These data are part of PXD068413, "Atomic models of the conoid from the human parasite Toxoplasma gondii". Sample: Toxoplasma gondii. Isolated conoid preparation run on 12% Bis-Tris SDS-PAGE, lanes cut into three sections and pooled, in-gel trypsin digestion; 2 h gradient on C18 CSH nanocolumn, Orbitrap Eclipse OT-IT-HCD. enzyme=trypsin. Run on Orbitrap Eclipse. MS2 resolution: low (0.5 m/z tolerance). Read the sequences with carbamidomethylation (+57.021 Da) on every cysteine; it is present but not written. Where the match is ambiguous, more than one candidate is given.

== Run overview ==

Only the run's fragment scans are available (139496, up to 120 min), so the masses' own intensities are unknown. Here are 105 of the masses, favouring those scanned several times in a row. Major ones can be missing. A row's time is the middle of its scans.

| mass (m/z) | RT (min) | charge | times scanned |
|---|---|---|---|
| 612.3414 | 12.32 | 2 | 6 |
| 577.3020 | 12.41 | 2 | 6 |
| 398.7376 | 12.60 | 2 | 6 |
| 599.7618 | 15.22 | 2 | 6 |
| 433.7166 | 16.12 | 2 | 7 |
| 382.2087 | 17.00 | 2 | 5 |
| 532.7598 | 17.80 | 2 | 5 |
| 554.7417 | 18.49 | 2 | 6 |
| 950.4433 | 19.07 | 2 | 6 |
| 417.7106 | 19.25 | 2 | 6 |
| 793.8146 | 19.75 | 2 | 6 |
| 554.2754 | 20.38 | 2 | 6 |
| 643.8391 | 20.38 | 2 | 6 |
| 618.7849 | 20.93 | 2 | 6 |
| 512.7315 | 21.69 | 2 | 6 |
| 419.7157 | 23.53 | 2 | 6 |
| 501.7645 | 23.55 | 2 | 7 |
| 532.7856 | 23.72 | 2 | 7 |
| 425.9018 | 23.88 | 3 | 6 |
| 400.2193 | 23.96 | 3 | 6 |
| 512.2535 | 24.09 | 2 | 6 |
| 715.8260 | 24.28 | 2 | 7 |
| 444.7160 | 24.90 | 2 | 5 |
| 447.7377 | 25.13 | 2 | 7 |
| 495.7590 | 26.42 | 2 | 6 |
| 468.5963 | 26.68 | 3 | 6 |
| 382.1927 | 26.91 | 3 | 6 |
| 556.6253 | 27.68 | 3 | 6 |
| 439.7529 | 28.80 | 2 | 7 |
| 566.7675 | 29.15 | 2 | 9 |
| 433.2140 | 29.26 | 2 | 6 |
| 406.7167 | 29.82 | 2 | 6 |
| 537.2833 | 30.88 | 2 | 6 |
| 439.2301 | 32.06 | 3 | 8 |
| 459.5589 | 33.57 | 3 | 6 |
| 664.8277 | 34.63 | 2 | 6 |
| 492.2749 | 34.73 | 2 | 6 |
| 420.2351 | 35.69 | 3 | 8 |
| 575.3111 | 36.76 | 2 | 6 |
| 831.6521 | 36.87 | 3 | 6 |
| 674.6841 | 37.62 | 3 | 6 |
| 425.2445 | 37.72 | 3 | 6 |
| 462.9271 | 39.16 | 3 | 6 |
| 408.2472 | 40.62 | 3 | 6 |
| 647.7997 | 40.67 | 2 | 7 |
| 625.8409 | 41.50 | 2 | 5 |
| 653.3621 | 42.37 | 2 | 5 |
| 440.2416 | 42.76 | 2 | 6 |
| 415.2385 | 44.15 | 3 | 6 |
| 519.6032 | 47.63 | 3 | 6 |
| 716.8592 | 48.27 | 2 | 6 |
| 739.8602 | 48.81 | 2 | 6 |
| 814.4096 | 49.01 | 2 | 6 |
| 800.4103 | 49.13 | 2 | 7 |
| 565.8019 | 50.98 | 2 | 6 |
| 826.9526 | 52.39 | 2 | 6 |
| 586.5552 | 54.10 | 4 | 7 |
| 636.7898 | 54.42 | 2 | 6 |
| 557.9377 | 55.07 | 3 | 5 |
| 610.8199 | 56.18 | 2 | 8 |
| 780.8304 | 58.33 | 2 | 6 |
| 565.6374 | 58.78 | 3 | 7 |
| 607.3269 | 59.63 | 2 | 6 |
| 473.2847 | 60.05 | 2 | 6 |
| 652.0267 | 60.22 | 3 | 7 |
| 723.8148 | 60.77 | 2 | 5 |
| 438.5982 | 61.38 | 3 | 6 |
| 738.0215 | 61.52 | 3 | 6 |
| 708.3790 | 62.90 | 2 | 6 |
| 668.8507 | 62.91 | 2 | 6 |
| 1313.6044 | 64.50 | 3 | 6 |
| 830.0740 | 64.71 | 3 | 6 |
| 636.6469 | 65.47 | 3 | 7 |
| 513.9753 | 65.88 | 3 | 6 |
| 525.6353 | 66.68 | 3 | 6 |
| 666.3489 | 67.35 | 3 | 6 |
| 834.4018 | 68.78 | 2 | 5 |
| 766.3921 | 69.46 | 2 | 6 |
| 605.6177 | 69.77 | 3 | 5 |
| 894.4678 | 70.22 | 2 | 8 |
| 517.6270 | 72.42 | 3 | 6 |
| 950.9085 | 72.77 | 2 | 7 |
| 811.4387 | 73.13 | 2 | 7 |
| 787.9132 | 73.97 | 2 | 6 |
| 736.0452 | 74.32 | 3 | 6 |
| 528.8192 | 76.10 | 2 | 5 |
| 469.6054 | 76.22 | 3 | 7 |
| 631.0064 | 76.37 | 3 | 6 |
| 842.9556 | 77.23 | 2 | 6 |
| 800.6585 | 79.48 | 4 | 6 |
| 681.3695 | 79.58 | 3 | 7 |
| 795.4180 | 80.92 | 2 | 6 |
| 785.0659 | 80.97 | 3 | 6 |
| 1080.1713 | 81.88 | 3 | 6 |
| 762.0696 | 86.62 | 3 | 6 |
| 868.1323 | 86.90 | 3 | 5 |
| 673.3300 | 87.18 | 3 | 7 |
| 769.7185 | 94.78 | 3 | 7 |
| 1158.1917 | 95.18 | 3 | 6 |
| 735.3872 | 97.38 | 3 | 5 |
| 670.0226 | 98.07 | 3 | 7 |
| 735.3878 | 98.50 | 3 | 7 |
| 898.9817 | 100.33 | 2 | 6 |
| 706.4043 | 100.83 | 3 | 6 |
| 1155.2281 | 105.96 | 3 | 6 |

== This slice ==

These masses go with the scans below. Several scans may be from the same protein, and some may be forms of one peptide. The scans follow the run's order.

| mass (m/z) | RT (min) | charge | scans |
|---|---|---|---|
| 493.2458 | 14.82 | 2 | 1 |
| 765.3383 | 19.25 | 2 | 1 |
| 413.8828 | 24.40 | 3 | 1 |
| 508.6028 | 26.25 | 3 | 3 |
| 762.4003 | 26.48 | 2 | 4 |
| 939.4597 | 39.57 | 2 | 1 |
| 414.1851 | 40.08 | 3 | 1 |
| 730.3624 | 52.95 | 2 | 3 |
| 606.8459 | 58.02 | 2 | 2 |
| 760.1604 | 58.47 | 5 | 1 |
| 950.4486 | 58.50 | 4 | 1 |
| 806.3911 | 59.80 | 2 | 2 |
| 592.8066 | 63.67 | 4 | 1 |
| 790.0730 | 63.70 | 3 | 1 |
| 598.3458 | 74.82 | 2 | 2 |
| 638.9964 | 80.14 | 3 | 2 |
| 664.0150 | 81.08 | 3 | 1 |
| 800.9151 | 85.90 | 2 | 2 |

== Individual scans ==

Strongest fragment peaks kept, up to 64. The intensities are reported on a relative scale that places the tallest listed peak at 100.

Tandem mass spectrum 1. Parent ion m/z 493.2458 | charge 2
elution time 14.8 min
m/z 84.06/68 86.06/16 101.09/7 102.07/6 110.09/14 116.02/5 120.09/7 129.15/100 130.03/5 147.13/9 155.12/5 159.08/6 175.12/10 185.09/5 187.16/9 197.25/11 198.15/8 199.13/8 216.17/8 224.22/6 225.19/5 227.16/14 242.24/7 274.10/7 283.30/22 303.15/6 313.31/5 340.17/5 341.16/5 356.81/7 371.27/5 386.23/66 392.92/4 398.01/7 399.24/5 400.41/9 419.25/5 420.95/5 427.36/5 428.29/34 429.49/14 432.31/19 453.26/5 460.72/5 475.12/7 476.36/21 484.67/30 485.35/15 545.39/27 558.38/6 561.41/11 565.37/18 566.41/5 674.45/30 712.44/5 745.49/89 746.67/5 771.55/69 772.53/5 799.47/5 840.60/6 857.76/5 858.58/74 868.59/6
Annotated peaks:
- y1, 175.12
- y3, 371.27
- y4, 428.29
- y5, 565.37
- y5²⁺, 283.30
- y7, 799.47
- y7²⁺, 400.41
- b2, 187.16
- b5, 558.38
- a2, 159.08
- parent-H2O²⁺, 484.67
- H immonium, 110.09
- F immonium, 120.09
- y4+i, 429.49
- y5+i, 566.41
First choice: GESFHGPVR
Match probability: 90%
From: Mitogen-activated protein kinase (TGME49_233010, S8GK09)

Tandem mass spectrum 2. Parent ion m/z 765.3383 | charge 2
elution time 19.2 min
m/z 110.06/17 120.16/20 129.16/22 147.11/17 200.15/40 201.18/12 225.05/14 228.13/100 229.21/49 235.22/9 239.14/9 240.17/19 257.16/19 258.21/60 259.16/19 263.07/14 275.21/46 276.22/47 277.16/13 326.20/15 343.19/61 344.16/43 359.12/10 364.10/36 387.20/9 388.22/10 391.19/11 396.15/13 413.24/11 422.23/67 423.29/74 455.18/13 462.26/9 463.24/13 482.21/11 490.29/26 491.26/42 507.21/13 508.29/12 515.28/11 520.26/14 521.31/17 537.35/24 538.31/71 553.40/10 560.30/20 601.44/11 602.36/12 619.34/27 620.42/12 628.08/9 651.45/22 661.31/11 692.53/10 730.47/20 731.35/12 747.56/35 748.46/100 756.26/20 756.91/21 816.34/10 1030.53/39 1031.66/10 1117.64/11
Annotated peaks:
- y1, 147.11
- y3, 364.10
- y4, 463.24
- y5, 560.30
- y9, 1030.53
- y10, 1117.64
- y11²⁺, 628.08
- b2, 276.22
- b3, 413.24
- y1-H2O, 129.16
- b2-H2O, 258.21
- b3-NH3, 396.15
- b4-H2O, 482.21
- b12²⁺ or y12-H2O²⁺, 692.53
- parent-H2O²⁺, 756.26
- H immonium, 110.06
- F immonium, 120.16
- y9+i, 1031.66
First choice: QFHSPEDEPVCGK
Match probability: 99%
From: Mitogen-activated protein kinase (TGME49_233010, S8GK09)

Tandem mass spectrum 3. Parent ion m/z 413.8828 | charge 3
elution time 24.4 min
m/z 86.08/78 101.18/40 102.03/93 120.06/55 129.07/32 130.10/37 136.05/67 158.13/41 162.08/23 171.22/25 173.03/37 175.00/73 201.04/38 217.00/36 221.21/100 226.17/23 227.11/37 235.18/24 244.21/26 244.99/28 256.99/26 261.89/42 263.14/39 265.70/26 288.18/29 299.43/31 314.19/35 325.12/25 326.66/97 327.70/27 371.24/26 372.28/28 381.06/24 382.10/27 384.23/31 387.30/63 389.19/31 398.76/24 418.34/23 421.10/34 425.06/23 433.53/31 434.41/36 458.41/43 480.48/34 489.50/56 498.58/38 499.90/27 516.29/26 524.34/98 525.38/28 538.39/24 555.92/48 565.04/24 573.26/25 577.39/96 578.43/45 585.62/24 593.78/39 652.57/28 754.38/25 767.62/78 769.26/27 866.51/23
Annotated peaks:
- y1, 175.00
- y2, 288.18
- y3, 387.30
- y4, 524.34
- y5, 652.57
- y5²⁺, 326.66
- y6, 767.62
- y6²⁺, 384.23
- y7, 866.51
- y8²⁺, 498.58
- y9²⁺, 555.92
- y9³⁺, 371.24
- b1, 130.10
- b2, 244.99
- b2-H2O, 227.11
- b7-H2O²⁺, 418.34
- a1, 102.03
- L/I immonium, 86.08
- y4+i, 525.38
First choice: [Acetyl]-SDEVDKHVLR
Match probability: 99%
From: Mitogen-activated protein kinase (TGME49_233010, S8GK09)

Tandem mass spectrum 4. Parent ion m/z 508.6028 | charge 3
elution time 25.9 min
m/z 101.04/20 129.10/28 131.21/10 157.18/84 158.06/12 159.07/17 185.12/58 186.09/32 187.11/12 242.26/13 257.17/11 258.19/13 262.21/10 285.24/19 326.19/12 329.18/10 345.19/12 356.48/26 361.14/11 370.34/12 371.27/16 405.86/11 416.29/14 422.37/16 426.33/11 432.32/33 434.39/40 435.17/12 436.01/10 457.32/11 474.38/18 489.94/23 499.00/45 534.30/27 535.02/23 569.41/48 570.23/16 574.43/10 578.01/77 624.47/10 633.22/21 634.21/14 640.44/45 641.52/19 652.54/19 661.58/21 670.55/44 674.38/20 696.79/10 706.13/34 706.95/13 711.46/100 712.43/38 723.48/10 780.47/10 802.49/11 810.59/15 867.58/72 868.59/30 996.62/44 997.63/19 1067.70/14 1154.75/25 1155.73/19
Annotated peaks:
- y2, 262.21
- y4, 432.32
- y5, 569.41
- y5²⁺, 285.24
- y6, 640.44
- y7, 711.46
- y7²⁺, 356.48
- y8, 810.59
- y8²⁺, 405.86
- y9, 867.58
- y9²⁺, 434.39
- y10, 996.62
- y10²⁺, 499.00
- y11, 1067.70
- y11²⁺, 534.30
- y12, 1154.75
- y12²⁺, 578.01
- y14²⁺, 670.55
- y15²⁺, 706.13
- b2, 185.12
- b3, 242.26
- b4, 370.34
- b5, 457.32
- y14-H2O²⁺, 661.58
- a2 or y1-H2O, 157.18
- y5+i, 570.23
- y6+i, 641.52
- y7+i, 712.43
- y9+i, 868.59
- y10+i, 997.63
- y12+i, 1155.73
First choice: LAGQSAEGVAAHAVSR
Match probability: 99%
From: Mitogen-activated protein kinase (TGME49_233010, S8GK09)

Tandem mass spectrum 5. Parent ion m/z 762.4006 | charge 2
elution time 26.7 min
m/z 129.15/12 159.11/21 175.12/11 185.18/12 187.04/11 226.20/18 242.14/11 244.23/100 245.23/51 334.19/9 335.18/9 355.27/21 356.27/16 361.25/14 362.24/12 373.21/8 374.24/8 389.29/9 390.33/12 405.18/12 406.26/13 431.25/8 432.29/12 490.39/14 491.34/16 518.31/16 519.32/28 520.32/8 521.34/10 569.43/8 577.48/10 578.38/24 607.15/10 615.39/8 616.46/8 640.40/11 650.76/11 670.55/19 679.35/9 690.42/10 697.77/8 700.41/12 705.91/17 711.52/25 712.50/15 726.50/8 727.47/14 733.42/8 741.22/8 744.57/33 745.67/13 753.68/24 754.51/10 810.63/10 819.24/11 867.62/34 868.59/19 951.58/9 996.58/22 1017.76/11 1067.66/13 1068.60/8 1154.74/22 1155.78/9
Same neutral mass as scan 4, in a different charge state. Recurring here: that scan's y5, y7, y8, y9, y10, y11, y12 and y14²⁺.
Annotated peaks:
- y1, 175.12
- y3, 361.25
- y4, 432.29
- y5, 569.43
- y7, 711.52
- y8, 810.63
- y9, 867.62
- y10, 996.58
- y11, 1067.66
- y12, 1154.74
- y14²⁺, 670.55
- b2, 185.18
- b3, 242.14
- y2-H2O, 244.23
- b7-NH3 or y6, 640.40
- parent-H2O²⁺, 753.68
- y9+i, 868.59
- y11+i, 1068.60
- y12+i, 1155.78
First choice: LAGQSAEGVAAHAVSR
Match probability: 99%
From: Mitogen-activated protein kinase (TGME49_233010, S8GK09)

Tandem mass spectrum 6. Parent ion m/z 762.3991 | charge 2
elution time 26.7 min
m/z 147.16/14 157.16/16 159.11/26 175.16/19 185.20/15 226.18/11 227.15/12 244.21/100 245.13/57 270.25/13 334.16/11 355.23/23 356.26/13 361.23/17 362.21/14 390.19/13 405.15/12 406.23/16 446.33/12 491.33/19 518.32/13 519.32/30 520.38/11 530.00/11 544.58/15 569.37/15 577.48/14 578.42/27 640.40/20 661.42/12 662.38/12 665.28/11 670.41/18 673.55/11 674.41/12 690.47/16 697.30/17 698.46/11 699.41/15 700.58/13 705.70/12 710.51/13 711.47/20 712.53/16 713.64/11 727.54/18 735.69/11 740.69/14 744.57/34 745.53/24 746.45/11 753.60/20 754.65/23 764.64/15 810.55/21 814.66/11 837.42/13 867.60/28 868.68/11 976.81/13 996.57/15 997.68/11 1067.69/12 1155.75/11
Same neutral mass as scan 4, at another charge. The peaks in common include that scan's y5, y6, y7, y8, y9, y10, y11 and y14²⁺.
Annotated peaks:
- y1, 175.16
- y3, 361.23
- y5, 569.37
- y6, 640.40
- y7, 711.47
- y8, 810.55
- y9, 867.60
- y10, 996.57
- y11, 1067.69
- y14²⁺, 670.41
- b2, 185.20
- y2-H2O, 244.21
- a2 or y1-H2O, 157.16
- parent-H2O²⁺, 753.60
- y9+i, 868.68
- y10+i, 997.68
First choice: LAGQSAEGVAAHAVSR
Match probability: 99%
From: Mitogen-activated protein kinase (TGME49_233010, S8GK09)

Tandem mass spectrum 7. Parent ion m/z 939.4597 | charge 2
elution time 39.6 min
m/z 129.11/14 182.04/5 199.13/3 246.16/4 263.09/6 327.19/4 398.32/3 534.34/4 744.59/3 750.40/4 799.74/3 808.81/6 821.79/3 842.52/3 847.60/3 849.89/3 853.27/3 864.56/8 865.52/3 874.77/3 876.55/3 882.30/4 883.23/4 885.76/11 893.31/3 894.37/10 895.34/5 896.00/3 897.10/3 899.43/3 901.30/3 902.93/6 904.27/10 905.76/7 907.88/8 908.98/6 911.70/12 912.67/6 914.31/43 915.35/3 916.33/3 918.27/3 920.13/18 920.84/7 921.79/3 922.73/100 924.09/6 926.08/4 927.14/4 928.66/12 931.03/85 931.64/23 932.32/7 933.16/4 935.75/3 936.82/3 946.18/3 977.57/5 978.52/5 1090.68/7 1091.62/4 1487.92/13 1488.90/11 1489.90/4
Annotated peaks:
- y4, 534.34
- y6, 750.40
- y7, 864.56
- y8, 977.57
- y9, 1090.68
- y13, 1487.92
- y15²⁺, 882.30
- b2, 263.09
- y1-H2O, 129.11
- y7-NH3, 847.60
- y7+i, 865.52
- y9+i, 1091.62
- y13+i, 1488.90
First choice: DM[Oxidation]KPSNVLLNSECQVK
Match probability: 99%
From: Mitogen-activated protein kinase (TGME49_233010, S8GK09)

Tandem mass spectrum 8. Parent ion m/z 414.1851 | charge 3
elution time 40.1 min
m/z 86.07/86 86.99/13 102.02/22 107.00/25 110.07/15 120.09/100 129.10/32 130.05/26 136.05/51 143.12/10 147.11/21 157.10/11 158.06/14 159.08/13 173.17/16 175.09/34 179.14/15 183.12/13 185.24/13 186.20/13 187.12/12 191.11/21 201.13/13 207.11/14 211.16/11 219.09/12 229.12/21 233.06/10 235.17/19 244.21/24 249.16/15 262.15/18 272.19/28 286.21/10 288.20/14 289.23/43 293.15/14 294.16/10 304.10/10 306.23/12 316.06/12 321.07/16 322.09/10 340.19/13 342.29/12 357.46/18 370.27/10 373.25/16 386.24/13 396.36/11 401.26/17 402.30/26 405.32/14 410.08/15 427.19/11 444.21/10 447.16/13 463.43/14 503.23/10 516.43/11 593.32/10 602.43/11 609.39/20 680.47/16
Annotated peaks:
- y2, 272.19
- y3, 386.24
- a2, 147.11
- b2-H2O or y1-H2O, 157.10
- y1 or b2, 175.09
- b3 or b6²⁺, 262.15
First choice: SSSSSSSSSANPR
Match probability: 75%
From: Mitogen-activated protein kinase (TGME49_233010, S8GK09), if the peptide is right

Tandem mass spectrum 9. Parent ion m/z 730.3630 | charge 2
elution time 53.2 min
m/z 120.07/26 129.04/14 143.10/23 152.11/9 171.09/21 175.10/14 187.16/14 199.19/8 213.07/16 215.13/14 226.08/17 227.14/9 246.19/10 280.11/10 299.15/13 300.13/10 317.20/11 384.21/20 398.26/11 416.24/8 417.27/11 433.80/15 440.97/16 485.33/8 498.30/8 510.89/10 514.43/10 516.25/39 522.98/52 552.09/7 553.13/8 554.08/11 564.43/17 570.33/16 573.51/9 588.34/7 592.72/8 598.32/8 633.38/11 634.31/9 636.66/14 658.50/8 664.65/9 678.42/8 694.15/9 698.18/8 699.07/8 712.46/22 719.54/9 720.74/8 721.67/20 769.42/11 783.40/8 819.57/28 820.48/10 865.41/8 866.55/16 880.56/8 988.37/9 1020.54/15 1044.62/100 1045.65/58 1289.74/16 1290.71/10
Annotated peaks:
- y1, 175.10
- y3, 417.27
- y5, 633.38
- y6, 819.57
- y8, 1044.62
- y8²⁺, 522.98
- y9²⁺, 573.51
- y11, 1289.74
- b2, 171.09
- b5, 416.24
- y10-H2O²⁺, 592.72
- b5-H2O, 398.26
- a2, 143.10
- a6, 485.33
- parent-H2O²⁺, 721.67
- y6+i, 820.48
- y8+i, 1045.65
- y11+i, 1290.71
First choice: AVSGTPQWTDIER
Match probability: 99%
From: Mitogen-activated protein kinase (TGME49_233010, S8GK09)

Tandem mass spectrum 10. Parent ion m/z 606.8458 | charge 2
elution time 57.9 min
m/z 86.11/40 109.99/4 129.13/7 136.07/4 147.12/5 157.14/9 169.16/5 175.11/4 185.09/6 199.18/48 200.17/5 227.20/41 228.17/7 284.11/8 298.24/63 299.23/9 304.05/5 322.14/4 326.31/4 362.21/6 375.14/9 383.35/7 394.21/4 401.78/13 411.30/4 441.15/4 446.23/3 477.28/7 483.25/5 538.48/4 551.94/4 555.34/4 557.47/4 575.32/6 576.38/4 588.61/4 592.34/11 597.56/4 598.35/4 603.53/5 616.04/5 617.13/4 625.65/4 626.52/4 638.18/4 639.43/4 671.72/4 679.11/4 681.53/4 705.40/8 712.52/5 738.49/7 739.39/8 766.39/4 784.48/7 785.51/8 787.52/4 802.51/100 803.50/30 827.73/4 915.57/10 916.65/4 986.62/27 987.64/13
Annotated peaks:
- y1, 147.12
- y3, 362.21
- y4, 477.28
- y5, 592.34
- y6, 705.40
- y7, 802.51
- y7²⁺, 401.78
- y8, 915.57
- y9, 986.62
- b2, 227.20
- b3, 298.24
- b4, 411.30
- y1-H2O, 129.13
- y5-NH3, 575.32
- y7-H2O, 784.48
- y7-NH3, 785.51
- b6-H2O, 603.53
- a2, 199.18
- a4, 383.35
- y7+i, 803.50
- y8+i, 916.65
- y9+i, 987.64
First choice: IIAIPIDDNTK
Match probability: 99%
From: Mitogen-activated protein kinase (TGME49_233010, S8GK09)

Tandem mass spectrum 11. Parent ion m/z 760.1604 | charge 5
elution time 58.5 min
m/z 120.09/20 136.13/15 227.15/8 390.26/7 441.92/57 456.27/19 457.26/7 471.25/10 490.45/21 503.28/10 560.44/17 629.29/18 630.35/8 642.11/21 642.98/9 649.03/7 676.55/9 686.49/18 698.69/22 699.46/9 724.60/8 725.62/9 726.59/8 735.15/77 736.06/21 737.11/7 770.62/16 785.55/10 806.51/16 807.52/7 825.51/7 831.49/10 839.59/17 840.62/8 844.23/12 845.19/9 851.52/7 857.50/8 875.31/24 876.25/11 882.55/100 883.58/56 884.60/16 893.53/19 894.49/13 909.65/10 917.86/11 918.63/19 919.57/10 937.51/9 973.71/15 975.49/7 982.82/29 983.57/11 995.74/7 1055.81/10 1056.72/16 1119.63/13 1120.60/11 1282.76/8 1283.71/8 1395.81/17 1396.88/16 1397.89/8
Annotated peaks:
- y8, 831.49
- y14²⁺, 686.49
- y15²⁺, 735.15
- y16²⁺, 770.62
- y17²⁺, 844.23
- b15²⁺, 676.55
- b17²⁺, 839.59
- b20²⁺, 982.82
- b26³⁺, 857.50
- b10-H2O, 882.55
- b10-H2O²⁺, 441.92
- b19-H2O²⁺, 909.65
- b19²⁺ or y9, 918.63
- b21²⁺ or y10, 1055.81
- F immonium, 120.09
- Y immonium, 136.13
- b10-H2O+i, 883.58
First choice: DRPAASGSSAGVSHAYYASQFFAPGSATHSPQLSGSSR
Match probability: 90%
From: Mitogen-activated protein kinase (TGME49_233010, S8GK09)

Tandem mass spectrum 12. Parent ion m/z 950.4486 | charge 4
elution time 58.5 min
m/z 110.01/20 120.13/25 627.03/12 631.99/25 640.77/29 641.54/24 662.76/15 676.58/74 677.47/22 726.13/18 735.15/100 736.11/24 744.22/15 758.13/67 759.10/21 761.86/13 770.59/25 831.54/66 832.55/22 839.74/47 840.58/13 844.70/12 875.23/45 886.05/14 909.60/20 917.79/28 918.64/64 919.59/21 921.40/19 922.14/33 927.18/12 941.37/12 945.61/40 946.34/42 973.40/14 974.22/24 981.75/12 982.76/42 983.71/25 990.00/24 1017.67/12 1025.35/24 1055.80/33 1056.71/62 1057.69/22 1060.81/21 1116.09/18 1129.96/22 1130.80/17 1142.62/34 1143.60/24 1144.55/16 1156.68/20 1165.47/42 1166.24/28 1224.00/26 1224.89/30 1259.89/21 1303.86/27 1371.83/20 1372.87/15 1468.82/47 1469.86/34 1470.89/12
Annotated peaks:
- y8, 831.54
- y9, 918.64
- y10, 1055.80
- y11, 1156.68
- y14, 1371.83
- y15, 1468.82
- y15²⁺, 735.15
- y16²⁺, 770.59
- y18²⁺, 917.79
- y22²⁺, 1142.62
- y24²⁺, 1259.89
- y25³⁺, 886.05
- b15²⁺, 676.58
- b16²⁺, 758.13
- b17²⁺, 839.74
- b18²⁺, 875.23
- b23²⁺, 1165.47
- b20-H2O²⁺, 974.22
- b21²⁺ or b12, 1056.71
- F immonium, 120.13
- y8+i, 832.55
- y9+i, 919.59
- y14+i, 1372.87
- y15+i, 1469.86
First choice: DRPAASGSSAGVSHAYYASQ[Deamidated]FFAPGSATHSPQLSGSSR at M+1
Match probability: 75%
Alternatives: DRPAASGSSAGVSHAYYASQFFAPGSATHSPQLSGSSR at M+2 (confidence 15%)
Deamidation and a 13C precursor both add about 1 Da.
From: Mitogen-activated protein kinase (TGME49_233010, S8GK09)

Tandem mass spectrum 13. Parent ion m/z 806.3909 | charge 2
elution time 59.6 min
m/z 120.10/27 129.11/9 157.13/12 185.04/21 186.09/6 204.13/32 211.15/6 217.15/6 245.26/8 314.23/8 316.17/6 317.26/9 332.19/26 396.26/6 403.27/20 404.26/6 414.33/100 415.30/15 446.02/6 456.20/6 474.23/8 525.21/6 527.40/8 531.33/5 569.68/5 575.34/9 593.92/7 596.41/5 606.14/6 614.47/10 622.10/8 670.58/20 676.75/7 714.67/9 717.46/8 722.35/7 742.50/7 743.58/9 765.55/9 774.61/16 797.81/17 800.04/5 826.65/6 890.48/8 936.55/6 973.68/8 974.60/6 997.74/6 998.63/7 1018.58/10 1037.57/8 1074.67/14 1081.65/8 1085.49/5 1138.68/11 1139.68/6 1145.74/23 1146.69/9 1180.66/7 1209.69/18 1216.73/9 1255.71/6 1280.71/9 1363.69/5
Annotated peaks:
- y2, 204.13
- y3, 317.26
- y4, 414.33
- y5, 527.40
- y6, 614.47
- y7, 743.58
- y8, 890.48
- y8²⁺, 446.02
- y9, 1037.57
- y10, 1138.68
- y11, 1209.69
- y12, 1280.71
- y13²⁺, 714.67
- b2, 185.04
- b3, 332.19
- b4, 403.27
- b5, 474.23
- b6, 575.34
- b7, 722.35
- b10, 1085.49
- y1-H2O, 129.11
- y4-H2O, 396.26
- b3-H2O, 314.23
- b5-H2O, 456.20
- b11-H2O, 1180.66
- a2, 157.13
- F immonium, 120.10
- b4+i, 404.26
- y4+i, 415.30
- y10+i, 1139.68
First choice: SPFAATM[Oxidation]M[Oxidation]ESLPLGK
Match probability: 99%
From: Mitogen-activated protein kinase (TGME49_233010, S8GK09)

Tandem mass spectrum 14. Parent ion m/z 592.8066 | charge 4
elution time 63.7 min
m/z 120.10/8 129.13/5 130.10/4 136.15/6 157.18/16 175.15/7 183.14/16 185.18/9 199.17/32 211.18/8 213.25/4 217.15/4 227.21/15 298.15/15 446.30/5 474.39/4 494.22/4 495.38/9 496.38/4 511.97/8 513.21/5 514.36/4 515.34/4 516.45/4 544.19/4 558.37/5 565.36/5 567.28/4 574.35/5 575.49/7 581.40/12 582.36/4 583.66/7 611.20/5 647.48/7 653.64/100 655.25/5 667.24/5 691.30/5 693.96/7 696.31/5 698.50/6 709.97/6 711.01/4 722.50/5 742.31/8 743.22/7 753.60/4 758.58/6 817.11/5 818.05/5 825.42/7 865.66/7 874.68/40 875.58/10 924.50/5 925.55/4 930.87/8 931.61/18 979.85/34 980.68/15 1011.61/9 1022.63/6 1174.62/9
Against scan 10, this peptide measures about 1155.52 Da heavier. Recurring here: scan 10's b2 and b3. Moved by the same mass, divided by the ion's charge: scan 10's y7²⁺ to 979.85 (y16²⁺ here).
Annotated peaks:
- y4, 581.40
- y5, 696.31
- y6, 825.42
- y7, 924.50
- y8, 1011.61
- y9, 1174.62
- y13²⁺, 817.11
- y14²⁺, 874.68
- y16²⁺, 979.85
- y16³⁺, 653.64
- b2, 227.21
- b3, 298.15
- y1-H2O, 129.13
- a2, 199.17
- Y immonium, 136.15
- y4+i, 582.36
First choice: IIAIPIDDNTKYSVEDYRDK
Match probability: 99%
From: Mitogen-activated protein kinase (TGME49_233010, S8GK09)

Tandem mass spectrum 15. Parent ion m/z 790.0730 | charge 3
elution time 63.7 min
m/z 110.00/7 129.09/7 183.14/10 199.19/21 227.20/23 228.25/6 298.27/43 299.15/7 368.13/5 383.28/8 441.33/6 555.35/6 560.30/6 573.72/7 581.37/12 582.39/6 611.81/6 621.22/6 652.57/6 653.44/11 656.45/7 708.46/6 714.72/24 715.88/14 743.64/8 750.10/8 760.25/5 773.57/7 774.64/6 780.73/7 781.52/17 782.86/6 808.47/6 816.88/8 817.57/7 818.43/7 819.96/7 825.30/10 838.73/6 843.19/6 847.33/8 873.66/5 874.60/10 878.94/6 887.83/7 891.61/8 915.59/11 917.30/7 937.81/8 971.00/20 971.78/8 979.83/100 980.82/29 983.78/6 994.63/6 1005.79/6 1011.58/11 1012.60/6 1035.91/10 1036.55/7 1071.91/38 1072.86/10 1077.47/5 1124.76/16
The same neutral mass as scan 14, in a different charge state and at about the same time. Recurring here: that scan's b3, y4, y6, y8, y13²⁺, y14²⁺, y16²⁺ and y16³⁺.
Annotated peaks:
- y4, 581.37
- y6, 825.30
- y8, 1011.58
- y13²⁺, 816.88
- y14²⁺, 874.60
- y16²⁺, 979.83
- y16³⁺, 653.44
- y17²⁺, 1035.91
- y18²⁺, 1071.91
- b2, 227.20
- b3, 298.27
- a2, 199.19
- y18³⁺ or b13-NH3²⁺, 714.72
- y4+i, 582.39
- y8+i, 1012.60
First choice: IIAIPIDDNTKYSVEDYRDK
Match probability: 90%
From: Mitogen-activated protein kinase (TGME49_233010, S8GK09)

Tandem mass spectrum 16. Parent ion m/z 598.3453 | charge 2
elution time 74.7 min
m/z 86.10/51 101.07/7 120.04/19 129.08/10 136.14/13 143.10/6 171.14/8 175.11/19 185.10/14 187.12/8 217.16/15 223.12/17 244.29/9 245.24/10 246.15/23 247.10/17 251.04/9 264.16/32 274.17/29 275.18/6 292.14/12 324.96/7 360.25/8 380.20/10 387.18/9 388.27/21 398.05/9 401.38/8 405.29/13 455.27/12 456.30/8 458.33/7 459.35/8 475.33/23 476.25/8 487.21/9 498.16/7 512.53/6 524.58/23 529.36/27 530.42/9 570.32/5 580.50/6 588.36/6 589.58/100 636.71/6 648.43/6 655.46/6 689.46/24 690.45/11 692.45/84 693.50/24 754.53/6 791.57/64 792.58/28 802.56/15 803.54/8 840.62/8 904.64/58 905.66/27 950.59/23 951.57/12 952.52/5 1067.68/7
Annotated peaks:
- y1, 175.11
- y3, 401.38
- y4, 529.36
- y5, 692.45
- y6, 791.57
- y7, 904.64
- y8, 1067.68
- b2, 292.14
- b3, 405.29
- b2-H2O, 274.17
- b3-H2O, 387.18
- b3-NH3, 388.27
- b4-NH3, 487.21
- a1, 101.07
- a2, 264.16
- parent-H2O²⁺, 589.58
- L/I immonium, 86.10
- Y immonium, 136.14
- y4+i, 530.42
- y5+i, 693.50
- y6+i, 792.58
- y7+i, 905.66
First choice: QYIVYQLLR
Match probability: 99%
From: Mitogen-activated protein kinase (TGME49_233010, S8GK09)

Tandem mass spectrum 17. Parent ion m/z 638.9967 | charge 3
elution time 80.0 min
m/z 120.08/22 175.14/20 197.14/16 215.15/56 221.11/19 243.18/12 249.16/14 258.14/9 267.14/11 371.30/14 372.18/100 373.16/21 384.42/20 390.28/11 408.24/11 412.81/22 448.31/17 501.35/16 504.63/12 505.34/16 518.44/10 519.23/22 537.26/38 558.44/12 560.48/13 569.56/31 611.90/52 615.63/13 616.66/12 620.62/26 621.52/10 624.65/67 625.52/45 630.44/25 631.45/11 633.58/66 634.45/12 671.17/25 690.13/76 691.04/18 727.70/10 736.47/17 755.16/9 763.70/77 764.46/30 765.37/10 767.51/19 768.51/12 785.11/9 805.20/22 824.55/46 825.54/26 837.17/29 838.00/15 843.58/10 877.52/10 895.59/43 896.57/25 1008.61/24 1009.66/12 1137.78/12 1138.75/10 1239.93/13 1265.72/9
Annotated peaks:
- y1, 175.14
- y4, 501.35
- y5, 630.44
- y6, 767.51
- y6²⁺, 384.42
- y7, 824.55
- y7²⁺, 412.81
- y8, 895.59
- y8²⁺, 448.31
- y9, 1008.61
- y10, 1137.78
- y10²⁺, 569.56
- y11, 1265.72
- y11²⁺, 633.58
- y12²⁺, 690.13
- y13²⁺, 763.70
- y14²⁺, 837.17
- b2, 243.18
- b3, 390.28
- b4, 537.26
- y8-H2O, 877.52
- y10-H2O²⁺, 560.48
- b3-H2O, 372.18
- b4-H2O, 519.23
- a2, 215.15
- F immonium, 120.08
- b3-H2O+i, 373.16
- y5+i, 631.45
- y6+i, 768.51
- y7+i, 825.54
- y8+i, 896.57
- y9+i, 1009.66
- y10+i, 1138.75
First choice: EIM[Oxidation]FLQELAGHENIVR
Match probability: 99%
From: Mitogen-activated protein kinase (TGME49_233010, S8GK09)

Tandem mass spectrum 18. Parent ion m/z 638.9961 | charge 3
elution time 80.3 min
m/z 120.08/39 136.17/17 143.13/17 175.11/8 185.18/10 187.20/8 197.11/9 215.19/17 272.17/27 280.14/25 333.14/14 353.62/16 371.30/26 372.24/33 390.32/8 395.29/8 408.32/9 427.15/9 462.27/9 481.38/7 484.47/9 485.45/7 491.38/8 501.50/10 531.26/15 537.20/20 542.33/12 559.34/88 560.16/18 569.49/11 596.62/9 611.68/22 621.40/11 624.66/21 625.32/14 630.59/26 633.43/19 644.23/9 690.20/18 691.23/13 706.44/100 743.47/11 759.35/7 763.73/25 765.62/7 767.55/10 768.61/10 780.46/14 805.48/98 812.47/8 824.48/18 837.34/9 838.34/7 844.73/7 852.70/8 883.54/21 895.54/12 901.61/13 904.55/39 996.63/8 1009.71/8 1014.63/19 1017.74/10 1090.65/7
The same precursor as scan 17 and at about the same time. Shared peaks include that scan's y5, y6, y7, y8, y10²⁺, y12²⁺, y13²⁺ and y14²⁺.
Annotated peaks:
- y1, 175.11
- y4, 501.50
- y5, 630.59
- y6, 767.55
- y7, 824.48
- y8, 895.54
- y10²⁺, 569.49
- y12²⁺, 690.20
- y13²⁺, 763.73
- y14²⁺, 837.34
- b3, 390.32
- b4, 537.20
- b3-H2O, 372.24
- b14-H2O²⁺, 812.47
- a2, 215.19
- F immonium, 120.08
First choice: EIM[Oxidation]FLQELAGHENIVR
Match probability: 99%
From: Mitogen-activated protein kinase (TGME49_233010, S8GK09)

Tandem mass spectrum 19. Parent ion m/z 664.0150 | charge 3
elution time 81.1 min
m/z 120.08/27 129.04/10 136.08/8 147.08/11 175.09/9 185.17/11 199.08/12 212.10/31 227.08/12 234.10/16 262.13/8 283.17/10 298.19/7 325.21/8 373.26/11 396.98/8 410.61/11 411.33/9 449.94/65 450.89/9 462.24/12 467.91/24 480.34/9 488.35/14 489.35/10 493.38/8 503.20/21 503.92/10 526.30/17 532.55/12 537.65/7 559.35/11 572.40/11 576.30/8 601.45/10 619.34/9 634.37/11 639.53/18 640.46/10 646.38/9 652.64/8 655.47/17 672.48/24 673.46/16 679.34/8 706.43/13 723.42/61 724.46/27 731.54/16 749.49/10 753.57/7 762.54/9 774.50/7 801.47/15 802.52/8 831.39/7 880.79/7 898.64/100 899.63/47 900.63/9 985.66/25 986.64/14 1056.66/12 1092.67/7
Annotated peaks:
- y1, 147.08
- y4, 488.35
- y5, 601.45
- y6, 672.48
- y8, 898.64
- y8²⁺, 449.94
- y9, 985.66
- y9²⁺, 493.38
- y10, 1056.66
- y12²⁺, 634.37
- b2, 262.13
- b5, 576.30
- b6, 723.42
- b8²⁺, 467.91
- b9²⁺, 503.20
- b10, 1092.67
- y6-NH3, 655.47
- b5-NH3, 559.35
- b6-NH3, 706.43
- a2, 234.10
- y3 or b3-NH3, 373.26
- F immonium, 120.08
- b6+i, 724.46
- y8+i, 899.63
- y9+i, 986.64
First choice: NFKDAFPNASPEALDLLK
Match probability: 99%
From: Mitogen-activated protein kinase (TGME49_233010, S8GK09)

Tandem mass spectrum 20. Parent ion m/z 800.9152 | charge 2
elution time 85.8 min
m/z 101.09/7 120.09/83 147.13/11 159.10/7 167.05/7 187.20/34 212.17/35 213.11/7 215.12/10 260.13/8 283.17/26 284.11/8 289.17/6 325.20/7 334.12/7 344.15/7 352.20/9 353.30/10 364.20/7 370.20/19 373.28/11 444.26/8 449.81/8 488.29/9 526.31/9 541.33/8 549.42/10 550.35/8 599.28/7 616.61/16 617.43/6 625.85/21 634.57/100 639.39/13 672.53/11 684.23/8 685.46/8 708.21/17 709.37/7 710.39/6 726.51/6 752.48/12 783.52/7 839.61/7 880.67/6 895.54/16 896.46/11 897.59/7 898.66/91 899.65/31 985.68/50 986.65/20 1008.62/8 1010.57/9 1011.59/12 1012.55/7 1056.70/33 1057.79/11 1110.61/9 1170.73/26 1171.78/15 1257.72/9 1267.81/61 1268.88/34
Relative to scan 19, the neutral mass is about 389.21 Da lighter. Shared peaks include scan 19's y1, y4, y6, y8, y8²⁺, y9, y10 and y12²⁺. Moved by the same mass: scan 19's b5 to 187.20 (b2 here), b6 to 334.12 (b3 here).
Annotated peaks:
- y1, 147.13
- y3, 373.28
- y4, 488.29
- y6, 672.53
- y8, 898.66
- y8²⁺, 449.81
- y9, 985.68
- y10, 1056.70
- y11, 1170.73
- y12, 1267.81
- y12²⁺, 634.57
- y13²⁺, 708.21
- b2, 187.20
- b3, 334.12
- y8-H2O, 880.67
- b6-NH3, 599.28
- b7-H2O, 685.46
- a2, 159.10
- F immonium, 120.09
- y8+i, 899.65
- y9+i, 986.65
- y10+i, 1057.79
- y11+i, 1171.78
- y12+i, 1268.88
First choice: DAFPNASPEALDLLK
Match probability: 99%
From: Mitogen-activated protein kinase (TGME49_233010, S8GK09)

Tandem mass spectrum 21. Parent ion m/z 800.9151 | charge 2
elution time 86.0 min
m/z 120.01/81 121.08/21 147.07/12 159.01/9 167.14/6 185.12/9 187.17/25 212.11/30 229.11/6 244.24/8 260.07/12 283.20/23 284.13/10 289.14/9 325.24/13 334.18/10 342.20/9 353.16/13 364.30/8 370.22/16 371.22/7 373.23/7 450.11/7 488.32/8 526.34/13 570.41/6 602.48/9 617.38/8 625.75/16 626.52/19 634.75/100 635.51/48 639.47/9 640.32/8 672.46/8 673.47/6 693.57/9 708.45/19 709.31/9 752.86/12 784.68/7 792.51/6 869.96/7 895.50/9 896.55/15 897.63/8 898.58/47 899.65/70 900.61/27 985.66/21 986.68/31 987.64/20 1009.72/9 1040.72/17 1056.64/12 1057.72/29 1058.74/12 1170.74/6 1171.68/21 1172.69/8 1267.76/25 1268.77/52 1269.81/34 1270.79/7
Same precursor as scan 20 and at about the same time. Recurring here: scan 20's y6, y8, y8²⁺, y9, y10, y11, y12 and y12²⁺.
Annotated peaks:
- y1, 147.07
- y2, 260.07
- y3, 373.23
- y4, 488.32
- y6, 672.46
- y8, 898.58
- y8²⁺, 450.11
- y9, 985.66
- y10, 1056.64
- y11, 1170.74
- y12, 1267.76
- y12²⁺, 634.75
- b2, 187.17
- b3, 334.18
- y7-NH3, 784.68
- a2, 159.01
- F immonium, 120.01
First choice: DAFPNASPEALDLLK
Match probability: 99%
From: Mitogen-activated protein kinase (TGME49_233010, S8GK09)

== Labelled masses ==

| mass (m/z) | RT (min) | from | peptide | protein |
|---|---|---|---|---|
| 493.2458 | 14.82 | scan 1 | GESFHGPVR | Mitogen-activated protein kinase (S8GK09) |
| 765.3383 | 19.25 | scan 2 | QFHSPEDEPVCGK | Mitogen-activated protein kinase (S8GK09) |
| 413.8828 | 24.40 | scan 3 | [Acetyl]-SDEVDKHVLR | Mitogen-activated protein kinase (S8GK09) |
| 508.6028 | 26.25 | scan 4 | LAGQSAEGVAAHAVSR | Mitogen-activated protein kinase (S8GK09) |
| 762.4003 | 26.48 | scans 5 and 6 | LAGQSAEGVAAHAVSR | Mitogen-activated protein kinase (S8GK09) |
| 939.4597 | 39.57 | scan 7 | DM[Oxidation]KPSNVLLNSECQVK | Mitogen-activated protein kinase (S8GK09) |
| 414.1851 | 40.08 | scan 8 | SSSSSSSSSANPR (uncertain) | Mitogen-activated protein kinase (S8GK09), if the peptide is right |
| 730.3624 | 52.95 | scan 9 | AVSGTPQWTDIER | Mitogen-activated protein kinase (S8GK09) |
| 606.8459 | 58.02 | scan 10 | IIAIPIDDNTK | Mitogen-activated protein kinase (S8GK09) |
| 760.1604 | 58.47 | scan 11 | DRPAASGSSAGVSHAYYASQFFAPGSATHSPQLSGSSR | Mitogen-activated protein kinase (S8GK09) |
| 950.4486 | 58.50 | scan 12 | DRPAASGSSAGVSHAYYASQ[Deamidated]FFAPGSATHSPQLSGSSR at M+1 (uncertain) | Mitogen-activated protein kinase (S8GK09) |
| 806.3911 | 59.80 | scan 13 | SPFAATM[Oxidation]M[Oxidation]ESLPLGK | Mitogen-activated protein kinase (S8GK09) |
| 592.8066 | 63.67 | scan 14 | IIAIPIDDNTKYSVEDYRDK | Mitogen-activated protein kinase (S8GK09) |
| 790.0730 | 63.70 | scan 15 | IIAIPIDDNTKYSVEDYRDK | Mitogen-activated protein kinase (S8GK09) |
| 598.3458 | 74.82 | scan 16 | QYIVYQLLR | Mitogen-activated protein kinase (S8GK09) |
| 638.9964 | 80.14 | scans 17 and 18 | EIM[Oxidation]FLQELAGHENIVR | Mitogen-activated protein kinase (S8GK09) |
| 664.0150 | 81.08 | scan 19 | NFKDAFPNASPEALDLLK | Mitogen-activated protein kinase (S8GK09) |
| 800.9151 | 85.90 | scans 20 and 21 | DAFPNASPEALDLLK | Mitogen-activated protein kinase (S8GK09) |

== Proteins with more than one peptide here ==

- Scans 1, 2, 3, 4, 5, 6, 7, 9, 10, 11, 12, 13, 14, 15, 16, 17, 18, 19, 20 and 21: 14 peptides of Mitogen-activated protein kinase (TGME49_233010, S8GK09). These scans cover residues 2-11, 60-75, 114-122, 136-151, 250-264, 267-284, 308-340, 575-637 and 651-663 of its 678 residues. Scan 8 may belong here too.